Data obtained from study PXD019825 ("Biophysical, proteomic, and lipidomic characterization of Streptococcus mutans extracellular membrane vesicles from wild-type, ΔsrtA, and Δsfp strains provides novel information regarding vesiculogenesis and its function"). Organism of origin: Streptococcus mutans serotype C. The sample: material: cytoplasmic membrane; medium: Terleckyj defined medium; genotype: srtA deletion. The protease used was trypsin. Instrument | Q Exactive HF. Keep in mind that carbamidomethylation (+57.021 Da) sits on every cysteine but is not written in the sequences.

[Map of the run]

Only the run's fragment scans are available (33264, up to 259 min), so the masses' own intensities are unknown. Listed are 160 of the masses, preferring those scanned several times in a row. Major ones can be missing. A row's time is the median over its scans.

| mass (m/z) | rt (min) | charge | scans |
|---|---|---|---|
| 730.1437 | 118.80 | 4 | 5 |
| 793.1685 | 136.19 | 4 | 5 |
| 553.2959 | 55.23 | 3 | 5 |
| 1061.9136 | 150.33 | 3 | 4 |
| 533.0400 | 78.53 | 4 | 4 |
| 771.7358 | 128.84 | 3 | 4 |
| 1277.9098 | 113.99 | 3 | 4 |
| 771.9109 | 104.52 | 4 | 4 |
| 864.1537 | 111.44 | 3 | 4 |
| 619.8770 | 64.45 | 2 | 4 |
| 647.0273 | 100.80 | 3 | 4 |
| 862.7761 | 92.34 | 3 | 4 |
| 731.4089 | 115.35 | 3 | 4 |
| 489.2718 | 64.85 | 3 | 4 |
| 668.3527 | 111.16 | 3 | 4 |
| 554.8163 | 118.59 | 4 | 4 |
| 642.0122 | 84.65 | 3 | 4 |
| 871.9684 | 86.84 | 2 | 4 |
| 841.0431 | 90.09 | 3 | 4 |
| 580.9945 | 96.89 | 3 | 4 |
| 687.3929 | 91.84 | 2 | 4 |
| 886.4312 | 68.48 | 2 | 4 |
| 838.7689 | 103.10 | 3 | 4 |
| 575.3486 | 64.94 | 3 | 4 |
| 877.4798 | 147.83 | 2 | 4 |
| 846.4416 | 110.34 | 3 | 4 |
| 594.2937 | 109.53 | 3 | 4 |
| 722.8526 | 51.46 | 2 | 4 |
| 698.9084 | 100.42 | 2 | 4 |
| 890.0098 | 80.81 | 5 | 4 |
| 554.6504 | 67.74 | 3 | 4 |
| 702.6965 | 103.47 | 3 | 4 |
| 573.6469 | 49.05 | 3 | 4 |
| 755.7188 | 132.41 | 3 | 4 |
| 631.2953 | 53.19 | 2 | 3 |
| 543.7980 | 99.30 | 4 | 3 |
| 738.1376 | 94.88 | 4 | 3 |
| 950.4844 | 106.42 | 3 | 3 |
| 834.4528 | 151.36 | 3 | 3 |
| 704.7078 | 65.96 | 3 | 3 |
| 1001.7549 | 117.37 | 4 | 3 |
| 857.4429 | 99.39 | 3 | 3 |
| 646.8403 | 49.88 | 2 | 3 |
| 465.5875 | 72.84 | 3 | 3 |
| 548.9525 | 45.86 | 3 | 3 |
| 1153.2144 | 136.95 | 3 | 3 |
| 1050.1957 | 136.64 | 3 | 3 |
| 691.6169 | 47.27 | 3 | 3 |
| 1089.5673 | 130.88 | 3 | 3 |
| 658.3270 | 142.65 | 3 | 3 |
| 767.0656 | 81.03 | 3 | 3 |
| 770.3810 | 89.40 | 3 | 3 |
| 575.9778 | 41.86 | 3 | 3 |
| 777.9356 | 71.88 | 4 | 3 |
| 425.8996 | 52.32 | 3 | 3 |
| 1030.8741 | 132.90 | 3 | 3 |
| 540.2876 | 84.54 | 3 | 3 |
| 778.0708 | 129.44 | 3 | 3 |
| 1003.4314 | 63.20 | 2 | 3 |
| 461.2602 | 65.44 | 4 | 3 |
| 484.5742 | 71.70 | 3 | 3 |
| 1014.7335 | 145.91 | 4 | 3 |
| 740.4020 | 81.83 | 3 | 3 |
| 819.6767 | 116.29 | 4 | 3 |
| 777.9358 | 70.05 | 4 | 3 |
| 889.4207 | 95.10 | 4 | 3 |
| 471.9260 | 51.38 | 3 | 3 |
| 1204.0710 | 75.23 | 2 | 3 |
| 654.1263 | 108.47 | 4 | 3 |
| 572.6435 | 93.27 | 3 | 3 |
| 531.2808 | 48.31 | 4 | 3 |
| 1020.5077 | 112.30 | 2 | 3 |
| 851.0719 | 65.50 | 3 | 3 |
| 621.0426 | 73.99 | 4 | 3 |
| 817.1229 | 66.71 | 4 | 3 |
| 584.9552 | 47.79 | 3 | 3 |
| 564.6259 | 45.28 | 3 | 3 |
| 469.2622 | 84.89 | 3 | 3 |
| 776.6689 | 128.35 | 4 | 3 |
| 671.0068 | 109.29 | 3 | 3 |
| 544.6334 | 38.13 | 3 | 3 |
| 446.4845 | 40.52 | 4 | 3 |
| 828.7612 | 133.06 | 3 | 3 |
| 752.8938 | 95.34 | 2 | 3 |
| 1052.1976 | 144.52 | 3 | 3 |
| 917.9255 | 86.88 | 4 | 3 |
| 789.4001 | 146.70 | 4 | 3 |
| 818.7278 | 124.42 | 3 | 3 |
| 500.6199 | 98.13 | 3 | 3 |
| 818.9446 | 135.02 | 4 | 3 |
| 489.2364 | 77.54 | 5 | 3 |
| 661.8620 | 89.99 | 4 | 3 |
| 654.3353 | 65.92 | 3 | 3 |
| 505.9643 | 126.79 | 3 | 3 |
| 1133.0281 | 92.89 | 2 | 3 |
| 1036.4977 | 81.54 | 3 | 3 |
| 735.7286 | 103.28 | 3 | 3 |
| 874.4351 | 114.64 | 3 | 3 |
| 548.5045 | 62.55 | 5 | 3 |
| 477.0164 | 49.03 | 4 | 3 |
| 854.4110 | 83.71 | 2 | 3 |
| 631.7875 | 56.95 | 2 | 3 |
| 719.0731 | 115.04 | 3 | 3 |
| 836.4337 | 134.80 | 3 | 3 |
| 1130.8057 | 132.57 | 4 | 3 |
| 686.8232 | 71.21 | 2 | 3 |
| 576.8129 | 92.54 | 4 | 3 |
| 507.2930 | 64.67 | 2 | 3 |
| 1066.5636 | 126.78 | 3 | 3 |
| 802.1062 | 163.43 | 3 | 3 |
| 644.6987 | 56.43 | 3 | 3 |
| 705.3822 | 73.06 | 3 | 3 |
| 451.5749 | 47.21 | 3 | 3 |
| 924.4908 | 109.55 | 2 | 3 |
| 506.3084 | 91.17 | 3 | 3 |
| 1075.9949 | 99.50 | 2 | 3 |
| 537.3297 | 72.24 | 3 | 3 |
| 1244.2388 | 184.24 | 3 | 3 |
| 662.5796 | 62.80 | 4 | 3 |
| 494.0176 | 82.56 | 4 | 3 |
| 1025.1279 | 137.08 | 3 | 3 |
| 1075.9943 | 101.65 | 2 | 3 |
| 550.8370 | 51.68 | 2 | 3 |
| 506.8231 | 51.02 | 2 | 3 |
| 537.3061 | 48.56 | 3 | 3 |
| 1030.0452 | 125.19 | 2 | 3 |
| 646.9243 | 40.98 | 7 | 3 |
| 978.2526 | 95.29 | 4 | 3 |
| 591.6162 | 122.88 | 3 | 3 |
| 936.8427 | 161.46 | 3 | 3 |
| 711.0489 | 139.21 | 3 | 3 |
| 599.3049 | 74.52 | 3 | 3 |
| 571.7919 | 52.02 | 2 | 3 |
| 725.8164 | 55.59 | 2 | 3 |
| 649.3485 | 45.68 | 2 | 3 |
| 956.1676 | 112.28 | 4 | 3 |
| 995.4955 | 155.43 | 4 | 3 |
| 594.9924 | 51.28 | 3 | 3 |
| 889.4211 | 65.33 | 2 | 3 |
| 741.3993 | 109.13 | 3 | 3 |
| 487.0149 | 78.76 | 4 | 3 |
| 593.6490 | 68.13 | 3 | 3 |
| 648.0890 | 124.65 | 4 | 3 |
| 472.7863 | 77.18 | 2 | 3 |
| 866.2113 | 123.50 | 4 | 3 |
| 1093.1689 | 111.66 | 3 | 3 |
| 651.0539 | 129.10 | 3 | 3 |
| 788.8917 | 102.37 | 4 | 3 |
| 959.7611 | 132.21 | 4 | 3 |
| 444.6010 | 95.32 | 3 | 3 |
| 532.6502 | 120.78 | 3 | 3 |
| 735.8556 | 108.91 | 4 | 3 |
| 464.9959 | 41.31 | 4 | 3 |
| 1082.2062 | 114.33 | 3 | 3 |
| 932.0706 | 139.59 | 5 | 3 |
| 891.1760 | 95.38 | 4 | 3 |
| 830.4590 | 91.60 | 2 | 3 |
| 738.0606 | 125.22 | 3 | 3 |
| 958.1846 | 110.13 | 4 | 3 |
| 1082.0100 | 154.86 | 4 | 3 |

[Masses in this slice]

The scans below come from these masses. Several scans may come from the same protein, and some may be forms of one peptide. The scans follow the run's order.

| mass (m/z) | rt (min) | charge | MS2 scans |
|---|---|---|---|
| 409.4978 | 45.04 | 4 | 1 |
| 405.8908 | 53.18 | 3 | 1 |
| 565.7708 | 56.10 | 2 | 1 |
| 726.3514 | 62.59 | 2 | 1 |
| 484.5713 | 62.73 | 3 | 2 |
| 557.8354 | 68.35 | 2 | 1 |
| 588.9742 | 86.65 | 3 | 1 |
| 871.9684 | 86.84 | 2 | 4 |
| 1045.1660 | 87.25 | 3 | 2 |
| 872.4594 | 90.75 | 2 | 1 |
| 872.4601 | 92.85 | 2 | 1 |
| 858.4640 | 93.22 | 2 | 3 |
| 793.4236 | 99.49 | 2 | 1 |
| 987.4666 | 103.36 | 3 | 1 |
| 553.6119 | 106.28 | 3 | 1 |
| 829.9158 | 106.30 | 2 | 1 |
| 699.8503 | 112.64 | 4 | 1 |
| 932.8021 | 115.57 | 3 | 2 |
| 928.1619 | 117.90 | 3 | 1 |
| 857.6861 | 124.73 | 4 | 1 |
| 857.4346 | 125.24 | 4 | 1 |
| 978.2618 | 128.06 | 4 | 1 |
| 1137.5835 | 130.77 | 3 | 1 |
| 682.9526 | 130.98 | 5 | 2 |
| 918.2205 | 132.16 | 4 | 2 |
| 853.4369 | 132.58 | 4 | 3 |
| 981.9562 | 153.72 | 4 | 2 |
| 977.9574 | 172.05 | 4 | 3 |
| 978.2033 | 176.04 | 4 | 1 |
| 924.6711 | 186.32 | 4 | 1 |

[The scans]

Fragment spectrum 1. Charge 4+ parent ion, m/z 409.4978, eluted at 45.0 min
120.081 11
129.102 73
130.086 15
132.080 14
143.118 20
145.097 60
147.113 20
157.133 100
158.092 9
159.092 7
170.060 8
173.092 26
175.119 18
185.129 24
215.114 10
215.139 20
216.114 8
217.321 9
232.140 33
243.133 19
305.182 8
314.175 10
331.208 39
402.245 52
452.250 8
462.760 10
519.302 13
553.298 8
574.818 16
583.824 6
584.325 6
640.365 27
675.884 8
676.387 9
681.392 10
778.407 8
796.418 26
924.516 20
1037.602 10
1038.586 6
Candidates, best first: {"VKLLHTLNGSGLAVGR": "90%"}
Interpreted peaks: y1 175.119 | y2 232.140 | y3 331.208 | y4 402.245 | y1-NH3 158.092 | y2-NH3 215.114
Probably co-isolated: AITALEIKDKTFGTK (4+), giving y1 147.113 | b2 185.129 | y3 305.182 | y4 452.250 | y5 553.298 | y6 681.392 | y7 796.418 | y8 924.516 | y9 1037.602

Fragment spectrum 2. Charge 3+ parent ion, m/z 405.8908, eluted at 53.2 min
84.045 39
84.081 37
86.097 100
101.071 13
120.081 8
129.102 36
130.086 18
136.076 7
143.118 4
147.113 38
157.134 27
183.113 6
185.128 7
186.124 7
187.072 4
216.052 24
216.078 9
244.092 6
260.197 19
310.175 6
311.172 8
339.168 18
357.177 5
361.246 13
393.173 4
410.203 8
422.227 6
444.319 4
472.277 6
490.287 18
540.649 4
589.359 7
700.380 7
Candidates, best first: {"ENLAAQVETLK": "99%"}
Interpreted peaks: y1 147.113 | y2 260.197 | y3 361.246 | y4 490.287 | y5 589.359 | b2 244.092 | b3 357.177 | y1-H2O 129.102 | y1-NH3 130.086 | y4-H2O 472.277 | y6-NH3 700.380 | b3-H2O 339.168 | b4-H2O 410.203 | LA-CO internal 157.134 | LA internal 185.128 | Imm-E-H2O 84.045 | Imm-K-NH3 84.081 | Imm-L/I 86.097 | Imm-Q 101.071

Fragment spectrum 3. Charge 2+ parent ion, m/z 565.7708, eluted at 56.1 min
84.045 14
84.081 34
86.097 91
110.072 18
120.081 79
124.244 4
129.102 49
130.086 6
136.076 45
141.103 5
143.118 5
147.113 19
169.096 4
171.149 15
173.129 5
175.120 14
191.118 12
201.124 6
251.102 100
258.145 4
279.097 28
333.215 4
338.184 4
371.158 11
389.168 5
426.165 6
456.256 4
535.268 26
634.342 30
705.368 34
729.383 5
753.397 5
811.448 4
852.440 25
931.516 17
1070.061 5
Candidates, best first: {"DYFAVSDSVK": "99%"}
Interpreted peaks: y1 147.113 | y3 333.215 | y5 535.268 | y6 634.342 | y7 705.368 | y8 852.440 | b2 279.097 | b3 426.165 | y1-H2O 129.102 | y1-NH3 130.086 | a2 251.102 | AVS internal 258.145 | VSDS internal 389.168 | Imm-K-NH3 84.081 | Imm-F 120.081 | Imm-Y 136.076

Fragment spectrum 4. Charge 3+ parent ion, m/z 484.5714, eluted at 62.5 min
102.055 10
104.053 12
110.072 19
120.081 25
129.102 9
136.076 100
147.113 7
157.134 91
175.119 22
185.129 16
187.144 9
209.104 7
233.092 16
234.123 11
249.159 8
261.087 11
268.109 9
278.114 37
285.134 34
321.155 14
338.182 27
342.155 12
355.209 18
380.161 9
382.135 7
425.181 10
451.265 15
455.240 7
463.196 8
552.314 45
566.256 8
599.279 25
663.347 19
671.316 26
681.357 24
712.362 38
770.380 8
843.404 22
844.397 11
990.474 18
Candidates, best first: {"AIYNFMLDEHAK": "99%"}
Interpreted peaks: y1 147.113 | y3 355.209 | y5 599.279 | y6 712.362 | y7 843.404 | y8 990.474 | b2 185.129 | y1-H2O 129.102 | y3-NH3 338.182 | a2 157.134 | HA internal 209.104 | YN internal 278.114 | DEH internal 382.135 | YNF internal 425.181 | Imm-E 102.055 | Imm-M 104.053 | Imm-H 110.072 | Imm-F 120.081 | Imm-Y 136.076
Probably co-isolated: FHGLTDVETIYR (3+), giving y1 175.119 | b2 285.134 | b3 342.155 | y3 451.265 | b4 455.240 | y4 552.314 | b6 671.316 | y5 681.357 | b7 770.380

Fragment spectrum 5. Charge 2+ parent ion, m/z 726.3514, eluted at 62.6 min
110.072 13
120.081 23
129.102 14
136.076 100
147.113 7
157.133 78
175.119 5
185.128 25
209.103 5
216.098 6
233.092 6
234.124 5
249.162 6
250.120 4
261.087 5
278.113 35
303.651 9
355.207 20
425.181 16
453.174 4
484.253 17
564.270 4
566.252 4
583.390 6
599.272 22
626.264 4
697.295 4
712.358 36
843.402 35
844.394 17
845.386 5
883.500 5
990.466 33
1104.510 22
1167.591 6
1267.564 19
Same neutral mass as scan 4, in a different charge state and at about the same time. Recurring here: that scan's b2, y1, y3, y5, y6, y7 and y8.
Candidates, best first: {"AIYNFMLDEHAK": "99%"}
Interpreted peaks: y1 147.113 | y3 355.207 | y4 484.253 | y5 599.272 | y6 712.358 | y7 843.402 | y8 990.466 | y9 1104.510 | y10 1267.564 | b2 185.128 | y1-H2O 129.102 | a2 157.133 | HA internal 209.103 | YN internal 278.113 | YNF internal 425.181 | DEHA internal 453.174 | Imm-H 110.072 | Imm-F 120.081 | Imm-Y 136.076

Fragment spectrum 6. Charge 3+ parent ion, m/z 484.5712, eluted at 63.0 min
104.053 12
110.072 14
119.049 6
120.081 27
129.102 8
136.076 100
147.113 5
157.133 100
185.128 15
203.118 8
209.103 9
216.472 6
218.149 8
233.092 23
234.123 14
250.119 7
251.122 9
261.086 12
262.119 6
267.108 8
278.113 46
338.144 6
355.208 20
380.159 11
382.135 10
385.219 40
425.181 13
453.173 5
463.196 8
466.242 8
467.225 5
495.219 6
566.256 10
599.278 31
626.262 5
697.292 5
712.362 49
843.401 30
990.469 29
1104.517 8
The same precursor as scan 4. Recurring here: that scan's b2, y1, y3, y5, y6, y7 and y8.
Candidates, best first: {"AIYNFMLDEHAK": "99%"}
Interpreted peaks: y1 147.113 | y2 218.149 | y3 355.208 | y5 599.278 | y6 712.362 | y7 843.401 | y8 990.469 | y9 1104.517 | b2 185.128 | y1-H2O 129.102 | y4-H2O 466.242 | y4-NH3 467.225 | a2 157.133 | HA internal 209.103 | NF-CO internal 234.123 | YN-CO internal 250.119 | NF internal 262.119 | EH internal 267.108 | YN internal 278.113 | EHA internal 338.144 | DEH internal 382.135 | YNF internal 425.181 | DEHA internal 453.173 | LDEH internal 495.219 | Imm-M 104.053 | Imm-H 110.072 | Imm-F 120.081 | Imm-Y 136.076

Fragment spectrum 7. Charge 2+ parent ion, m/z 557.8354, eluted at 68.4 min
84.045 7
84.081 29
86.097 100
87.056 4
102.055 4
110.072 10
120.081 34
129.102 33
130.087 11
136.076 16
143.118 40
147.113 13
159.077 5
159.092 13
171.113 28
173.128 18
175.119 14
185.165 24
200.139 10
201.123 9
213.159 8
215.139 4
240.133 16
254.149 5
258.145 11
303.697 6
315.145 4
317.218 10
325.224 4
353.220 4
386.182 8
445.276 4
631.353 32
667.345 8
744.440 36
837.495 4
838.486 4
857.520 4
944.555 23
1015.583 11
Candidates, best first: {"VASILWQAVK": "99%"}
Interpreted peaks: y1 147.113 | y3 317.218 | y4 445.276 | y5 631.353 | y6 744.440 | y7 857.520 | y8 944.555 | y9 1015.583 | b2 171.113 | b3 258.145 | y1-H2O 129.102 | y1-NH3 130.087 | b3-H2O 240.133 | b4-H2O 353.220 | a2 143.118 | AS internal 159.077 | SI-CO internal 173.128 | SI internal 201.123 | WQ internal 315.145 | WQA internal 386.182 | Imm-Q-NH3 84.045 | Imm-K-NH3 84.081 | Imm-L/I 86.097 | Imm-W 159.092

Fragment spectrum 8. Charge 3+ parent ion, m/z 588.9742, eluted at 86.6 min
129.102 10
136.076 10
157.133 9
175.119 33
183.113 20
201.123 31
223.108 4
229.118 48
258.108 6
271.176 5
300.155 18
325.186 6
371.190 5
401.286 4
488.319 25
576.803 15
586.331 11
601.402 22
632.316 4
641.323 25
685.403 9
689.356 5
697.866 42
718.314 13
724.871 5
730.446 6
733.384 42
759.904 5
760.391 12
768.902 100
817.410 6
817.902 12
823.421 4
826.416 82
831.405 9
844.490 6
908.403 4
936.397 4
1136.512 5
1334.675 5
Candidates, best first: {"LDAALEASQNELSLIR + a sodium ion in place of a proton (+21.982 Da) (site open)": "90%"}
Interpreted peaks: y1 175.119 | y3 401.286 | y4 488.319 | y5 601.402 | y6 730.446 | y7 844.490 | y11++ 641.323 | y12++ 697.866 | y13++ 733.384 | y14++ 768.902 | y15++ 826.416 | b2 229.118 | b3 300.155 | b4 371.190 | y2-NH3 271.176 | y11-H2O++ 632.316 | y12-NH3++ 689.356 | y13-NH3++ 724.871 | y14-H2O++ 759.904 | y14-NH3++ 760.391 | y15-H2O++ 817.410 | y15-NH3++ 817.902 | a2 201.123 | DAA internal 258.108

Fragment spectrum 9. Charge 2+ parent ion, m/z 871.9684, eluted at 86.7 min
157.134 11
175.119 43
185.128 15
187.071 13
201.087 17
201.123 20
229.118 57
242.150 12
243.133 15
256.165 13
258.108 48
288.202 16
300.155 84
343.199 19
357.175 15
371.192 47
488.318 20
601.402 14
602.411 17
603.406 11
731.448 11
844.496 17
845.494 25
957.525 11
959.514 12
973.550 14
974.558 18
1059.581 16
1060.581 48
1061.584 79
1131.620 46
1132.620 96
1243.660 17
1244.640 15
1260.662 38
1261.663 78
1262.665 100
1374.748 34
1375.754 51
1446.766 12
Relative to scan 8, this peptide measures about 21.98 Da lighter. Shared peaks include that scan's b2, b3, b4, y1, y4 and y5.
Candidates, best first: {"LDAALEASQNELSLIR": "99%"}
Interpreted peaks: y1 175.119 | y2 288.202 | y4 488.318 | y5 601.402 | y9 1059.581 | b2 229.118 | b3 300.155 | b4 371.192 | a2 201.123 | a4 343.199 | AAL internal 256.165 | DAA internal 258.108 | NEL internal 357.175

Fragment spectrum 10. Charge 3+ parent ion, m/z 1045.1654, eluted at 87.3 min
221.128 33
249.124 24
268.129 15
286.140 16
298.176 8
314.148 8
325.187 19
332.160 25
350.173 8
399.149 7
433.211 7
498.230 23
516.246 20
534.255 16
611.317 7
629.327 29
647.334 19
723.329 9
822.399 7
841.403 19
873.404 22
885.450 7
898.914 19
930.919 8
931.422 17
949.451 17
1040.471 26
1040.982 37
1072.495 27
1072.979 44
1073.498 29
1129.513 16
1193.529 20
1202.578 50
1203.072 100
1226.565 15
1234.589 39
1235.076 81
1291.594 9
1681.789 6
Candidates, best first: {"TFTTTLPNIPADDVPLGADEDENVEM(+15.99)RR selected as M+1": "50%", "TFTTTLPNIPADDVPLGADEDEN(+0.98)VEM(+15.99)RR": "25%", "TFTTTLPN(+0.98)IPADDVPLGADEDENVEM(+15.99)RR": "15%"}
The extra dalton could be deamidation or an isotope peak.
Interpreted peaks, taking the likeliest candidate: y7 949.451 | y9 1193.529 | y15++ 873.404 | y16++ 930.919 | y19++ 1072.495 | y22++ 1234.589 | b2 249.124 | b3 350.173 | y22-CH4SO++ 1202.578 | b3-H2O 332.160 | b4-H2O 433.211 | b5-H2O 534.255 | b6-H2O 647.334 | a2 221.128 | LPN internal 325.187 | y16++ isotope 931.422 | y22-CH4SO++ isotope 1203.072

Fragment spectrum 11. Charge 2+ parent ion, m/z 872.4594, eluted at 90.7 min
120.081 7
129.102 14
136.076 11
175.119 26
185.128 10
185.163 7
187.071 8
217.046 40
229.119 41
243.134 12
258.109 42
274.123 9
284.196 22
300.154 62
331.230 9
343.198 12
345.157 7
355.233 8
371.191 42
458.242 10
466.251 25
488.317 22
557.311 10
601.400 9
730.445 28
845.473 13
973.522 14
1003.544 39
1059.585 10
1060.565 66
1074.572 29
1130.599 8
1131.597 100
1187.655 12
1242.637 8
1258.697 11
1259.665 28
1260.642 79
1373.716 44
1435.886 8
Compared with scan 9, this peptide measures about 0.98 Da heavier. The peaks in common include scan 9's b2, b3, b4, y1, y4 and y5. Moved by the same mass: that scan's y9 to 1060.565.
Candidates, best first: {"LDAALEASQN(+0.98)ELSLIR": "99%"}
Interpreted peaks: y1 175.119 | y4 488.317 | y5 601.400 | y6 730.445 | y7 845.473 | y8 973.522 | y9 1060.565 | y10 1131.597 | y11 1260.642 | y12 1373.716 | b2 229.119 | b3 300.154 | b4 371.191 | y11-H2O 1242.637 | a4 343.198 | AL internal 185.128 | DA internal 187.071 | LE internal 243.134 | DAA internal 258.109

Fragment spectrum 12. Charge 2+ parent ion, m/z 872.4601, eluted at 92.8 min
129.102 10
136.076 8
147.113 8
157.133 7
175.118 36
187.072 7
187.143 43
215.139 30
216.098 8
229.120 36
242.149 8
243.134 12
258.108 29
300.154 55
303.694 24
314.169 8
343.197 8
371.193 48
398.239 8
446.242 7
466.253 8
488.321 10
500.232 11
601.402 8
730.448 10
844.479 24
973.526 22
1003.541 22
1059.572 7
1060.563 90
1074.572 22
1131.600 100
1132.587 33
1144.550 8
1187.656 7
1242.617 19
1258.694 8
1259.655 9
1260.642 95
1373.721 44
Same precursor as scan 11, but 2 min later. A modification may sit on another residue here, which would move the fragments between the two sites. The peaks in common include that scan's y4, y5, y6, y8, y9, y10, y11 and y12.
Candidates, best first: {"LDAALEASQ(+0.98)NELSLIR": "90%", "LDAALEASQN(+0.98)ELSLIR": "5%"}
Too few site-determining ions to place the modification firmly.
Interpreted peaks, taking the likeliest candidate: y1 175.118 | y4 488.321 | y5 601.402 | y6 730.448 | y7 844.479 | y8 973.526 | y9 1060.563 | y10 1131.600 | y11 1260.642 | y12 1373.721 | b2 229.120 | b3 300.154 | b4 371.193 | y11-H2O 1242.617 | a4 343.197 | DA internal 187.072 | LE-CO internal 215.139 | LE internal 243.134 | DAA internal 258.108 | ALE internal 314.169

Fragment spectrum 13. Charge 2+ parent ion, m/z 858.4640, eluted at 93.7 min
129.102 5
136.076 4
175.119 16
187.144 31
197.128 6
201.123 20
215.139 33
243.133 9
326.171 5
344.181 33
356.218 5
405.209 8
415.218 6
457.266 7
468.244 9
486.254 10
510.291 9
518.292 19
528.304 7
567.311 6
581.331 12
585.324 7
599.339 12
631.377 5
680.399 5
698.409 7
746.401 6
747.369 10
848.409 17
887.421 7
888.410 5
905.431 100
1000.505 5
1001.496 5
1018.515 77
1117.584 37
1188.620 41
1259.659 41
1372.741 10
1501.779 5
Candidates, best first: {"TLEIAAVLGTNDITER": "99%"}
Interpreted peaks: y1 175.119 | y3 405.209 | y4 518.292 | y6 747.369 | y7 848.409 | y8 905.431 | y9 1018.515 | y10 1117.584 | y11 1188.620 | y12 1259.659 | y13 1372.741 | y14 1501.779 | b2 215.139 | b3 344.181 | b4 457.266 | b5 528.304 | b6 599.339 | b7 698.409 | y8-H2O 887.421 | y8-NH3 888.410 | y9-H2O 1000.505 | y9-NH3 1001.496 | b2-H2O 197.128 | b3-H2O 326.171 | b5-H2O 510.291 | b6-H2O 581.331 | b7-H2O 680.399 | a2 187.144 | LE internal 243.133 | LEI internal 356.218

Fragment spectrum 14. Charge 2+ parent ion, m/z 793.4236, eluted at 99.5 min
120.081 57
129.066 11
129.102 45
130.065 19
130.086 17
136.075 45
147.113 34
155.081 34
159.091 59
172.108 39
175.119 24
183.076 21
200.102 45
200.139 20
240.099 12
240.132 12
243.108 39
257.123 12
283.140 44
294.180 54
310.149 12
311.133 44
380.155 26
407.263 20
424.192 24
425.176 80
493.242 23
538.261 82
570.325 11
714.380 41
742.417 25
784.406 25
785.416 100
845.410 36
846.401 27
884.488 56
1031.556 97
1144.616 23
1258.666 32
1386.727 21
Candidates, best first: {"QAGANIFVAGSYLFK": "99%"}
Interpreted peaks: y1 147.113 | y2 294.180 | y3 407.263 | y4 570.325 | y6 714.380 | y7 785.416 | y8 884.488 | y9 1031.556 | y11 1258.666 | y13 1386.727 | b2 200.102 | b3 257.123 | y1-H2O 129.102 | y1-NH3 130.086 | b2-NH3 183.076 | b3-NH3 240.099 | b4-H2O 310.149 | b4-NH3 311.133 | b5-H2O 424.192 | b5-NH3 425.176 | b6-NH3 538.261 | a2 172.108 | precursor-H2O++ 784.406 | AG internal 129.066 | GAN internal 243.108 | Imm-F 120.081 | Imm-Y 136.075

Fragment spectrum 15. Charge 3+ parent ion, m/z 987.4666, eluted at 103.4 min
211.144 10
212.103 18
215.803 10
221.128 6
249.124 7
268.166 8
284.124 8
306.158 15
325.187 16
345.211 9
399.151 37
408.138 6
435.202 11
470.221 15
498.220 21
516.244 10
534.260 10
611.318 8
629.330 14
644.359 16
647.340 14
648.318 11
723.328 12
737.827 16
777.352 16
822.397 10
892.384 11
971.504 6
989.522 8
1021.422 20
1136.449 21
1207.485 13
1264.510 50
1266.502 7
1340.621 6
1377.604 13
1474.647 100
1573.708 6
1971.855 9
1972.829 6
Candidates, best first: {"TFTTTLPNIPADDVPLGADEDENVEMR": "99%"}
Interpreted peaks: y2 306.158 | y3 435.202 | y4 534.260 | y5 648.318 | y6 777.352 | y7 892.384 | y8 1021.422 | y9 1136.449 | y10 1207.485 | y11 1264.510 | y12 1377.604 | y13 1474.647 | y13++ 737.827 | y14 1573.708 | y18 1971.855 | b2 249.124 | b9 989.522 | b6-H2O 647.340 | b9-H2O 971.504 | a2 221.128 | LP internal 211.144 | PN internal 212.103 | PLG internal 268.166 | PAD internal 284.124 | LPN internal 325.187 | PADD internal 399.151 | PADDV internal 498.220

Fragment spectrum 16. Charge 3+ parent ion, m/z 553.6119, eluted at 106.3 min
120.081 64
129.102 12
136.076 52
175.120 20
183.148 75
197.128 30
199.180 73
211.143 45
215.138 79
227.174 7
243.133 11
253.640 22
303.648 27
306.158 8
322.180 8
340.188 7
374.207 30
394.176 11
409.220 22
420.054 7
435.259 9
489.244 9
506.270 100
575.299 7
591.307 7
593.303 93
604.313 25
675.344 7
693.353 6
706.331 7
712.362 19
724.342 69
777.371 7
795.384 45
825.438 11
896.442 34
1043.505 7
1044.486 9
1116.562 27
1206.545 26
Candidates, best first: {"ELPIYFTAMSPSFR": "99%"}
Interpreted peaks: y1 175.120 | y3 409.220 | y4 506.270 | y4++ 253.640 | y5 593.303 | y6 724.342 | y7 795.384 | y8 896.442 | y9 1043.505 | y10 1206.545 | b2 243.133 | b3 340.188 | y4-NH3 489.244 | y5-H2O 575.299 | y6-H2O 706.331 | y7-H2O 777.371 | b3-H2O 322.180 | b4-H2O 435.259 | a2 215.138 | LP-CO internal 183.148 | LP internal 211.143 | PIY internal 374.207 | Imm-F 120.081 | Imm-Y 136.076

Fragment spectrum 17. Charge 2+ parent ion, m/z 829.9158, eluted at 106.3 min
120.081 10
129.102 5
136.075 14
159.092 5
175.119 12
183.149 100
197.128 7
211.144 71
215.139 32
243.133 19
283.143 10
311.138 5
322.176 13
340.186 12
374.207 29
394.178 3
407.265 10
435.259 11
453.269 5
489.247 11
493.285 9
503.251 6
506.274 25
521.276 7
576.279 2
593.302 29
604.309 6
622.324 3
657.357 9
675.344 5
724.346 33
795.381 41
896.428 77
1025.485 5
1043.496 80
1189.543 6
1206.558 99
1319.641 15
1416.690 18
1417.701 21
The same neutral mass as scan 16, in a different charge state and at about the same time. The peaks in common include that scan's y1, y4, y5, y6, y7, y8, y9 and y10.
Candidates, best first: {"ELPIYFTAMSPSFR": "99%"}
Interpreted peaks: y1 175.119 | y4 506.274 | y5 593.302 | y6 724.346 | y7 795.381 | y8 896.428 | y9 1043.496 | y10 1206.558 | y11 1319.641 | y12 1416.690 | b2 243.133 | b3 340.186 | b4 453.269 | y4-NH3 489.247 | y5-NH3 576.279 | y9-H2O 1025.485 | y10-NH3 1189.543 | b3-H2O 322.176 | b4-H2O 435.259 | a2 215.139 | LP-CO internal 183.149 | LP internal 211.144 | YF-CO internal 283.143 | YF internal 311.138 | PIY internal 374.207 | PIYF internal 521.276 | PIYFT internal 622.324 | Imm-F 120.081 | Imm-Y 136.075 | y12 isotope 1417.701

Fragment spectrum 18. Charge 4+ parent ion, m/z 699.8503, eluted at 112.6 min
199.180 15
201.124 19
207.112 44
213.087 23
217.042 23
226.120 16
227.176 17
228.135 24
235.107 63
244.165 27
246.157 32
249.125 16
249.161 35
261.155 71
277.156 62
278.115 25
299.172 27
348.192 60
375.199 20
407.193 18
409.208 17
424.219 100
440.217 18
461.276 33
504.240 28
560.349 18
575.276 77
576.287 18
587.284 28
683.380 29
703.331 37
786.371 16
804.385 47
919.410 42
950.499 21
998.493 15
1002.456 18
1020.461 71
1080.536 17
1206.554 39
Candidates, best first: {"AYLLVQPDLTFETVSVTDTQAEEAR": "90%"}
Interpreted peaks: y2 246.157 | y3 375.199 | y4 504.240 | y5 575.276 | y6 703.331 | y7 804.385 | y8 919.410 | y9 1020.461 | y11 1206.554 | b2 235.107 | b3 348.192 | b4 461.276 | b5 560.349 | y7-H2O 786.371 | y9-H2O 1002.456 | a2 207.112 | LL-CO internal 199.180 | TV internal 201.124 | PD internal 213.087 | QP internal 226.120 | LL internal 227.176 | VQ internal 228.135 | TF internal 249.125 | YL-CO internal 249.161 | YL internal 277.156 | VQPD internal 440.217

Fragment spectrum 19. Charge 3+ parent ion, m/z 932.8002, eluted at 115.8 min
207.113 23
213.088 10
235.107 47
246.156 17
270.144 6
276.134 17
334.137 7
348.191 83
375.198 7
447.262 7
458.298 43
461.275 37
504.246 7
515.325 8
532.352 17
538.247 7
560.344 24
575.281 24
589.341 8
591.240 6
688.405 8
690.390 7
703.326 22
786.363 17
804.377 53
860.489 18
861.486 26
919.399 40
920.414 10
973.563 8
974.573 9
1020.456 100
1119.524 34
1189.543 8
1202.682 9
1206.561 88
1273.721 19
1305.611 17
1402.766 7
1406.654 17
Same neutral mass as scan 18, at another charge, but 3 min later. Shared peaks include that scan's y3, y4, y5, y6, y7, y8, y9 and y11.
Candidates, best first: {"AYLLVQPDLTFETVSVTDTQAEEAR": "99%"}
Interpreted peaks: y2 246.156 | y3 375.198 | y4 504.246 | y5 575.281 | y6 703.326 | y7 804.377 | y8 919.399 | y9 1020.456 | y10 1119.524 | y11 1206.561 | y12 1305.611 | y13 1406.654 | b2 235.107 | b3 348.191 | b4 461.275 | b5 560.344 | b6 688.405 | y7-H2O 786.363 | y11-NH3 1189.543 | a2 207.113 | a5 532.352 | PD internal 213.088
Probably co-isolated: DAFQEADIIGITMPITK (2+), giving b3 334.137 | y4 458.298 | y5 589.341 | b5 591.240 | y8 860.489

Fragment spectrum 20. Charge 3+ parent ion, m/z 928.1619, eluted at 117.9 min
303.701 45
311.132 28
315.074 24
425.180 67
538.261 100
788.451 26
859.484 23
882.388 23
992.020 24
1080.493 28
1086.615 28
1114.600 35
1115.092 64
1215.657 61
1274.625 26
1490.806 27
Candidates, best first: {"QAGANIFVAGSYLFKENLAAQVETLK": "60%", "other": "40%"}
Interpreted peaks: y7 788.451 | y8 859.484 | y10 1086.615 | y11 1215.657 | y20++ 1114.600 | b4-NH3 311.132 | b5-NH3 425.180 | b6-NH3 538.261

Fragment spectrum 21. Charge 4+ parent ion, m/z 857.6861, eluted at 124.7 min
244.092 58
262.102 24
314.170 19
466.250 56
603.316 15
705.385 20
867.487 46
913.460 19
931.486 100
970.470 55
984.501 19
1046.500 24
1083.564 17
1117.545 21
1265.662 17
Candidates, best first: {"QKAVDTLGEEAAAVFDAHLMVLADPEM(+15.99)IGQIK selected as M+1": "60%", "other": "40%"}
Interpreted peaks: y6 705.385 | y8 931.486 | y8++ 466.250 | y9 1046.500 | y10 1117.545 | y8-CH4SO 867.487 | y8-H2O 913.460

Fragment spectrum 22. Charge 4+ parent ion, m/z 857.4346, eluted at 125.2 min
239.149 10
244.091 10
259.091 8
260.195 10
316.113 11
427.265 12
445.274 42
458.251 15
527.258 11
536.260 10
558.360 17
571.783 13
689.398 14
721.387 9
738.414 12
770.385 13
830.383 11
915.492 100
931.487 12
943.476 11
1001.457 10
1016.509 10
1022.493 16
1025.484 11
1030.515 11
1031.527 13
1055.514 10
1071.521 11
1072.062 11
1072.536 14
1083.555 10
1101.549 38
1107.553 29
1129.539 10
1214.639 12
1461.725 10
Candidates, best first: {"QKAVDTLGEEAAAVFDAHLM(+15.99)VLADPEMIGQIK": "90%"}
Interpreted peaks: y2 260.195 | y4 445.274 | y5 558.360 | y6 689.398 | y8 915.492 | y8++ 458.251 | y9 1030.515 | y10 1101.549 | y11 1214.639 | y18++ 1022.493 | y20++ 1107.553 | b4 427.265 | b10 1071.521 | b10++ 536.260 | b11++ 571.783 | y10-H2O 1083.555 | b2-H2O 239.149 | b7-H2O 738.414 | b10-H2O++ 527.258 | EE internal 259.091 | GEE internal 316.113 | y9 isotope 1031.527

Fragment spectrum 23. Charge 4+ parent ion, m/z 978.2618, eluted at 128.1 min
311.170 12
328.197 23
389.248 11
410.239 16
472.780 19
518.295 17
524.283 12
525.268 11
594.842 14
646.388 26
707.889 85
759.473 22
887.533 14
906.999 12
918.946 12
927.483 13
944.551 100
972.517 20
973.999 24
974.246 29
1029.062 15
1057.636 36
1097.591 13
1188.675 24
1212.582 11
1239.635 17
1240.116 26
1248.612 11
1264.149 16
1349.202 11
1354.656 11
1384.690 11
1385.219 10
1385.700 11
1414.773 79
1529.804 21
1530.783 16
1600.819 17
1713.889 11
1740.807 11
Candidates, best first: {"QKAVDTLGEEAAAVFDAHLMVLADPEMIGQIKETIR": "99%"}
Interpreted peaks: y3 389.248 | y4 518.295 | y5 646.388 | y6 759.473 | y7 887.533 | y8 944.551 | y8++ 472.780 | y9 1057.636 | y10 1188.675 | y10++ 594.842 | y12 1414.773 | y12++ 707.889 | y13 1529.804 | y14 1600.819 | y16++ 906.999 | y17++ 972.517 | y18++ 1029.062 | y19++ 1097.591 | y22++ 1264.149 | y24++ 1349.202 | b3 328.197 | b15 1530.783 | b24++ 1248.612 | b3-NH3 311.170 | b4-NH3 410.239 | b5-H2O 524.283 | b5-NH3 525.268 | b18-NH3++ 918.946 | b24-NH3++ 1240.116 | precursor-NH3++++ 973.999 | precursor-NH3++++ isotope 974.246

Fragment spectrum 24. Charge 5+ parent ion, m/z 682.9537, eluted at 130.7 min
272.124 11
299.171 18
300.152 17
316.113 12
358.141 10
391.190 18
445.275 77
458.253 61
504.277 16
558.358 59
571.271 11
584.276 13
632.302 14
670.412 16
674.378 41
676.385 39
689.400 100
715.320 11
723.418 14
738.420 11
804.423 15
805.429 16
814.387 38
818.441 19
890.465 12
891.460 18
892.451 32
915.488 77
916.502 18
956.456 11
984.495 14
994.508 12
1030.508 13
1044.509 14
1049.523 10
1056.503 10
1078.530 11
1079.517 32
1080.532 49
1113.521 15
Compared with scan 22, this peptide measures about 15.98 Da lighter. The peaks in common include scan 22's y4, y5, y6, y8, y8++ and y9.
Candidates, best first: {"QKAVDTLGEEAAAVFDAHLMVLADPEMIGQIK": "60%", "other": "40%"}
Interpreted peaks: y4 445.275 | y5 558.358 | y6 689.400 | y7 818.441 | y8 915.488 | y8++ 458.253 | y9 1030.508 | b20++ 1049.523 | b7-H2O 738.420 | b16-H2O++ 814.387 | EAA internal 272.124 | IGQ internal 299.171 | LGE internal 300.152 | GEE internal 316.113 | PEM internal 358.141
Probably co-isolated: VLNGLGIAIISTSEGLLTDR (3+), giving y3 391.190 | y4 504.277 | y6 674.378 | y10 1078.530

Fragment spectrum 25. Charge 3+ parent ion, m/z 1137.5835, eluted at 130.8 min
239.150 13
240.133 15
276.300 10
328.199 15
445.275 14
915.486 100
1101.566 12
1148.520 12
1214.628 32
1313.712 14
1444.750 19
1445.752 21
Compared with scan 22, this peptide measures about 15.98 Da lighter. Recurring here: that scan's y4, y8, y10 and y11.
Candidates, best first: {"QKAVDTLGEEAAAVFDAHLMVLADPEMIGQIK": "60%", "other": "40%"}
Interpreted peaks: y4 445.275 | y8 915.486 | y10 1101.566 | y11 1214.628 | y12 1313.712 | y13 1444.750 | b3 328.199 | b2-H2O 239.150 | b2-NH3 240.133 | y13 isotope 1445.752

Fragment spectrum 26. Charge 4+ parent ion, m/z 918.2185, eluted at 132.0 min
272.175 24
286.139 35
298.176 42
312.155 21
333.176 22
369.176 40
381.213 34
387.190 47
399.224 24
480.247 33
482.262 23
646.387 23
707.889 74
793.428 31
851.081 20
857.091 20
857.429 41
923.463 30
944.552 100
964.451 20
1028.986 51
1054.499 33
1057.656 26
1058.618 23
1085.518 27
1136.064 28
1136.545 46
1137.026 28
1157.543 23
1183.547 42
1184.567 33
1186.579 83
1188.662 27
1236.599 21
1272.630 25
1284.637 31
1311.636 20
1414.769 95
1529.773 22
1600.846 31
Compared with scan 23, this peptide measures about 240.17 Da lighter. The peaks in common include scan 23's y5, y8, y9, y10, y12, y12++, y13 and y14.
Candidates, best first: {"AVDTLGEEAAAVFDAHLM(+15.99)VLADPEMIGQIKETIR": "90%"}
Interpreted peaks: y5 646.387 | y8 944.552 | y9 1057.656 | y10 1188.662 | y12 1414.769 | y12++ 707.889 | y13 1529.773 | y14 1600.846 | b3 286.139 | b4 387.190 | b4-H2O 369.176 | b5-H2O 482.262 | VLAD internal 399.224
Probably co-isolated: AIPVTTIETDLDTAKEMGAMALFGEK (3+), giving y3 333.176 | y4 480.247 | y9 923.463 | y10 1054.499 | y11 1183.547 | y12 1311.636

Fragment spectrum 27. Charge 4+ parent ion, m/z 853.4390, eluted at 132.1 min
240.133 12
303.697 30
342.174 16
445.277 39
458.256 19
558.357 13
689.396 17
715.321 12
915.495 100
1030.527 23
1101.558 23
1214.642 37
Against scan 22, this peptide measures about 15.98 Da lighter. Recurring here: that scan's y4, y5, y6, y8, y8++, y9, y10 and y11.
Candidates, best first: {"QKAVDTLGEEAAAVFDAHLMVLADPEMIGQIK": "60%", "other": "40%"}
Interpreted peaks: y4 445.277 | y5 558.357 | y6 689.396 | y8 915.495 | y8++ 458.256 | y9 1030.527 | y10 1101.558 | y11 1214.642 | b2-NH3 240.133

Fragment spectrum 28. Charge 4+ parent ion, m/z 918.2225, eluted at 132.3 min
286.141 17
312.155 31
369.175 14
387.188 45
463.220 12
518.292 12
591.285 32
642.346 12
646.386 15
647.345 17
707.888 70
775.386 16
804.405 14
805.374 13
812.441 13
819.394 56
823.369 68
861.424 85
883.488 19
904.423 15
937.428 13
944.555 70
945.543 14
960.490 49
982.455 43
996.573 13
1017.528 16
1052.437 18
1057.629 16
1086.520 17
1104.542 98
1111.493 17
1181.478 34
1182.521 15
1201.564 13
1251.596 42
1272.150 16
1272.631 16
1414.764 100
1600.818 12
The same precursor as scan 26 and at about the same time. The peaks in common include scan 26's b3, b4, y5, y8, y12, y12++ and y14.
Candidates, best first: {"AVDTLGEEAAAVFDAHLM(+15.99)VLADPEMIGQIKETIR": "90%"}
Interpreted peaks: y4 518.292 | y5 646.386 | y8 944.555 | y9 1057.629 | y12 1414.764 | y12++ 707.888 | y14 1600.818 | y22++ 1272.150 | b3 286.141 | b4 387.188 | b4-H2O 369.175
Probably co-isolated: IVDGYQVELPDSWFGSVGNVWETR (3+), giving y4 591.285 | y7 861.424 | y8 960.490 | b9 1017.528 | y10 1104.542

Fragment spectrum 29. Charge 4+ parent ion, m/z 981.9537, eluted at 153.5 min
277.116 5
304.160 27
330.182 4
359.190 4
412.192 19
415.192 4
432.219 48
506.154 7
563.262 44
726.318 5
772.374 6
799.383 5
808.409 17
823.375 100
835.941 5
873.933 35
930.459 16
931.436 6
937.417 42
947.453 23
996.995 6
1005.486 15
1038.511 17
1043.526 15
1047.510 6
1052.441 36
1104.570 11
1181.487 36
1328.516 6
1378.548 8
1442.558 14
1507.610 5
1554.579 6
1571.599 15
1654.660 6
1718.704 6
Candidates, best first: {"TKEVNAESALKEVTDMFVTLFENM(+15.99)EDNPYMQER": "99%"}
Interpreted peaks: y2 304.160 | y3 432.219 | y4 563.262 | y5 726.318 | y6 823.375 | y6++ 412.192 | y7 937.417 | y8 1052.441 | y9 1181.487 | y10 1328.516 | y11 1442.558 | y12 1571.599 | b3 359.190 | b7 772.374 | b9 930.459 | b10 1043.526 | b15++ 808.409 | b16++ 873.933 | b17++ 947.453 | b18++ 996.995 | b19++ 1047.510 | y3-NH3 415.192 | y12-CH4SO 1507.610 | y12-NH3 1554.579 | b19-H2O++ 1038.511 | FE internal 277.116 | NM(+15.99)ED internal 506.154

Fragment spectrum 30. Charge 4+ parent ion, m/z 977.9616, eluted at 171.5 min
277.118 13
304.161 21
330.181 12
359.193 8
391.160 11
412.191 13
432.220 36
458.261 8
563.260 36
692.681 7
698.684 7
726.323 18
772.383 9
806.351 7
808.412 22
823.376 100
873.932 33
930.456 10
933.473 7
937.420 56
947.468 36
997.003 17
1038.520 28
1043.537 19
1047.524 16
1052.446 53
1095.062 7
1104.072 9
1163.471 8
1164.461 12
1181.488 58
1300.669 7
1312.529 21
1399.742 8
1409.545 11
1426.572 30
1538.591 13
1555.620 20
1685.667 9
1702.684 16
Compared with scan 29, the neutral mass is about 15.97 Da lighter. The peaks in common include that scan's y3, y4, y5, y6, y6++, y7, y8 and y9. Moved by the same mass: scan 29's y10 to 1312.529, y11 to 1426.572, y12 to 1555.620.
Candidates, best first: {"TKEVNAESALKEVTDMFVTLFENMEDNPYMQER": "90%"}
Interpreted peaks: y2 304.161 | y3 432.220 | y4 563.260 | y5 726.323 | y6 823.376 | y6++ 412.191 | y7 937.420 | y8 1052.446 | y9 1181.488 | y10 1312.529 | y11 1426.572 | y12 1555.620 | y13 1702.684 | b3 359.193 | b4 458.261 | b7 772.383 | b9 930.456 | b10 1043.537 | b12 1300.669 | b13 1399.742 | b15++ 808.412 | b16++ 873.932 | b17++ 947.468 | b18++ 997.003 | b19++ 1047.524 | b19+++ 698.684 | b20++ 1104.072 | y6-NH3 806.351 | y9-H2O 1163.471 | y9-NH3 1164.461 | y11-NH3 1409.545 | y12-NH3 1538.591 | y13-NH3 1685.667 | b19-H2O++ 1038.520 | b20-H2O++ 1095.062 | FE internal 277.118 | FEN internal 391.160

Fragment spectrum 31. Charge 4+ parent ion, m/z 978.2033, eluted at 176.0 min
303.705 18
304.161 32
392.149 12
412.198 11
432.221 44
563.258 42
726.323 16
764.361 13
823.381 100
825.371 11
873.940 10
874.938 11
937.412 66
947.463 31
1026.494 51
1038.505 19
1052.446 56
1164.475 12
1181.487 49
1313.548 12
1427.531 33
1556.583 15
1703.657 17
Relative to scan 30, this peptide measures about 0.97 Da heavier. Shared peaks include that scan's y3, y4, y5, y6, y6++, y7, y8 and y9. Moved by the same mass: that scan's y11 to 1427.531, y12 to 1556.583, y13 to 1703.657.
Candidates, best first: {"TKEVNAESALKEVTDMFVTLFEN(+0.98)MEDNPYMQER": "85%", "other": "15%"}
Interpreted peaks: y2 304.161 | y3 432.221 | y4 563.258 | y5 726.323 | y6 823.381 | y6++ 412.198 | y7 937.412 | y8 1052.446 | y9 1181.487 | y11 1427.531 | y12 1556.583 | y13 1703.657 | b16++ 873.940 | b17++ 947.463 | y9-NH3 1164.475 | b10-NH3 1026.494 | b19-H2O++ 1038.505

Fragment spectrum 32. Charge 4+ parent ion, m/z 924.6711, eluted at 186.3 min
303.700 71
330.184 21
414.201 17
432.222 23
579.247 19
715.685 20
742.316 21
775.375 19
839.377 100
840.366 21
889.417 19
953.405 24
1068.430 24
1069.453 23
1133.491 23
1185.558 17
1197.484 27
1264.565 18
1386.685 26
Candidates, best first: {"EVNAESALKEVTDMFVTLFENMEDNPYM(+15.99)QER": "90%"}
Interpreted peaks: y3 432.222 | y4 579.247 | y5 742.316 | y6 839.377 | y7 953.405 | y8 1068.430 | y9 1197.484 | b4 414.201 | b13 1386.685 | y6-CH4SO 775.375 | y7-CH4SO 889.417 | y9-CH4SO 1133.491

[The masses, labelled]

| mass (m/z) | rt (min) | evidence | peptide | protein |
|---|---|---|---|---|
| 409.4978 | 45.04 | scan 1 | VKLLHTLNGSGLAVGR | serS |
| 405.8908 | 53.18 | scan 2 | ENLAAQVETLK | rpe |
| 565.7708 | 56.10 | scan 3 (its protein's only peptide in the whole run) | DYFAVSDSVK | sloC (rests on one peptide) |
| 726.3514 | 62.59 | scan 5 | AIYNFMLDEHAK | serS |
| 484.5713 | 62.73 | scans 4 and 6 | AIYNFMLDEHAK | serS |
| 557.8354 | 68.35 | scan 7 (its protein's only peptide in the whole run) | VASILWQAVK | Cytoplasmic protein (A0AAX1K2G0) (rests on one peptide) |
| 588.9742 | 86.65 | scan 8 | LDAALEASQNELSLIR and a sodium ion in place of a proton (+21.982 Da), position not fixed by the fragments | ptsI |
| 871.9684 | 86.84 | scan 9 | LDAALEASQNELSLIR | ptsI |
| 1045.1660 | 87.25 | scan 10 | TFTTTLPNIPADDVPLGADEDENVEM(+15.99)RR selected as M+1 (uncertain) | serS |
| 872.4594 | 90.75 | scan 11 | LDAALEASQN(+0.98)ELSLIR | ptsI |
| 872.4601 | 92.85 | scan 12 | LDAALEASQ(+0.98)NELSLIR (site uncertain) | ptsI |
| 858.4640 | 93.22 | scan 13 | TLEIAAVLGTNDITER | ptsI |
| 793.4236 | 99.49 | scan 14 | QAGANIFVAGSYLFK | rpe |
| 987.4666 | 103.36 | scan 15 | TFTTTLPNIPADDVPLGADEDENVEMR | serS |
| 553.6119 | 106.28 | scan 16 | ELPIYFTAMSPSFR | serS |
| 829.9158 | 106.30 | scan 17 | ELPIYFTAMSPSFR | serS |
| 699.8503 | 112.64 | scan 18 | AYLLVQPDLTFETVSVTDTQAEEAR | ptsI |
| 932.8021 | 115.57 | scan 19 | AYLLVQPDLTFETVSVTDTQAEEAR | ptsI |
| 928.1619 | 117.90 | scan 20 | QAGANIFVAGSYLFKENLAAQVETLK (uncertain) | rpe, if the peptide is right |
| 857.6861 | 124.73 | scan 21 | QKAVDTLGEEAAAVFDAHLMVLADPEM(+15.99)IGQIK selected as M+1 (uncertain) | ptsI, if the peptide is right |
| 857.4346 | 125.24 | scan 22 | QKAVDTLGEEAAAVFDAHLM(+15.99)VLADPEMIGQIK | ptsI |
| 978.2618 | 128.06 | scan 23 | QKAVDTLGEEAAAVFDAHLMVLADPEMIGQIKETIR | ptsI |
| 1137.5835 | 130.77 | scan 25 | QKAVDTLGEEAAAVFDAHLMVLADPEMIGQIK (uncertain) | ptsI, if the peptide is right |
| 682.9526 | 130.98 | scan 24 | QKAVDTLGEEAAAVFDAHLMVLADPEMIGQIK (uncertain) | ptsI, if the peptide is right |
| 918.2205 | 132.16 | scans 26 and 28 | AVDTLGEEAAAVFDAHLM(+15.99)VLADPEMIGQIKETIR | ptsI |
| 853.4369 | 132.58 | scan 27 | QKAVDTLGEEAAAVFDAHLMVLADPEMIGQIK (uncertain) | ptsI, if the peptide is right |
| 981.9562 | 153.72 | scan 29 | TKEVNAESALKEVTDMFVTLFENM(+15.99)EDNPYMQER | ptsI |
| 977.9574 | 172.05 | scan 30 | TKEVNAESALKEVTDMFVTLFENMEDNPYMQER | ptsI |
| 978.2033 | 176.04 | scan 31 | TKEVNAESALKEVTDMFVTLFEN(+0.98)MEDNPYMQER | ptsI |
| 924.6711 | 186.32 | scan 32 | EVNAESALKEVTDMFVTLFENMEDNPYM(+15.99)QER | ptsI |

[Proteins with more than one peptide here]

- Scans 1, 4, 5, 6, 10, 15, 16 and 17: 5 peptides of Serine--tRNA ligase (serS, Q8DSB7). These scans cover residues 99-126, 176-187, 248-261 and 375-390 of its 426 residues.
- Scans 2 and 14: 2 peptides of Ribulose-phosphate 3-epimerase (rpe, A0AAX1K1K1). These scans cover residues 189-214 of its 219 residues. Scan 20 may belong here too.
- Scans 8, 9, 11, 12, 13, 18, 19, 22, 23, 26, 28, 29, 30, 31 and 32: 8 peptides of Phosphoenolpyruvate-protein phosphotransferase (ptsI, P45595). These scans cover residues 19-128 and 198-213 of its 577 residues. Scans 21, 24, 25 and 27 may belong here too.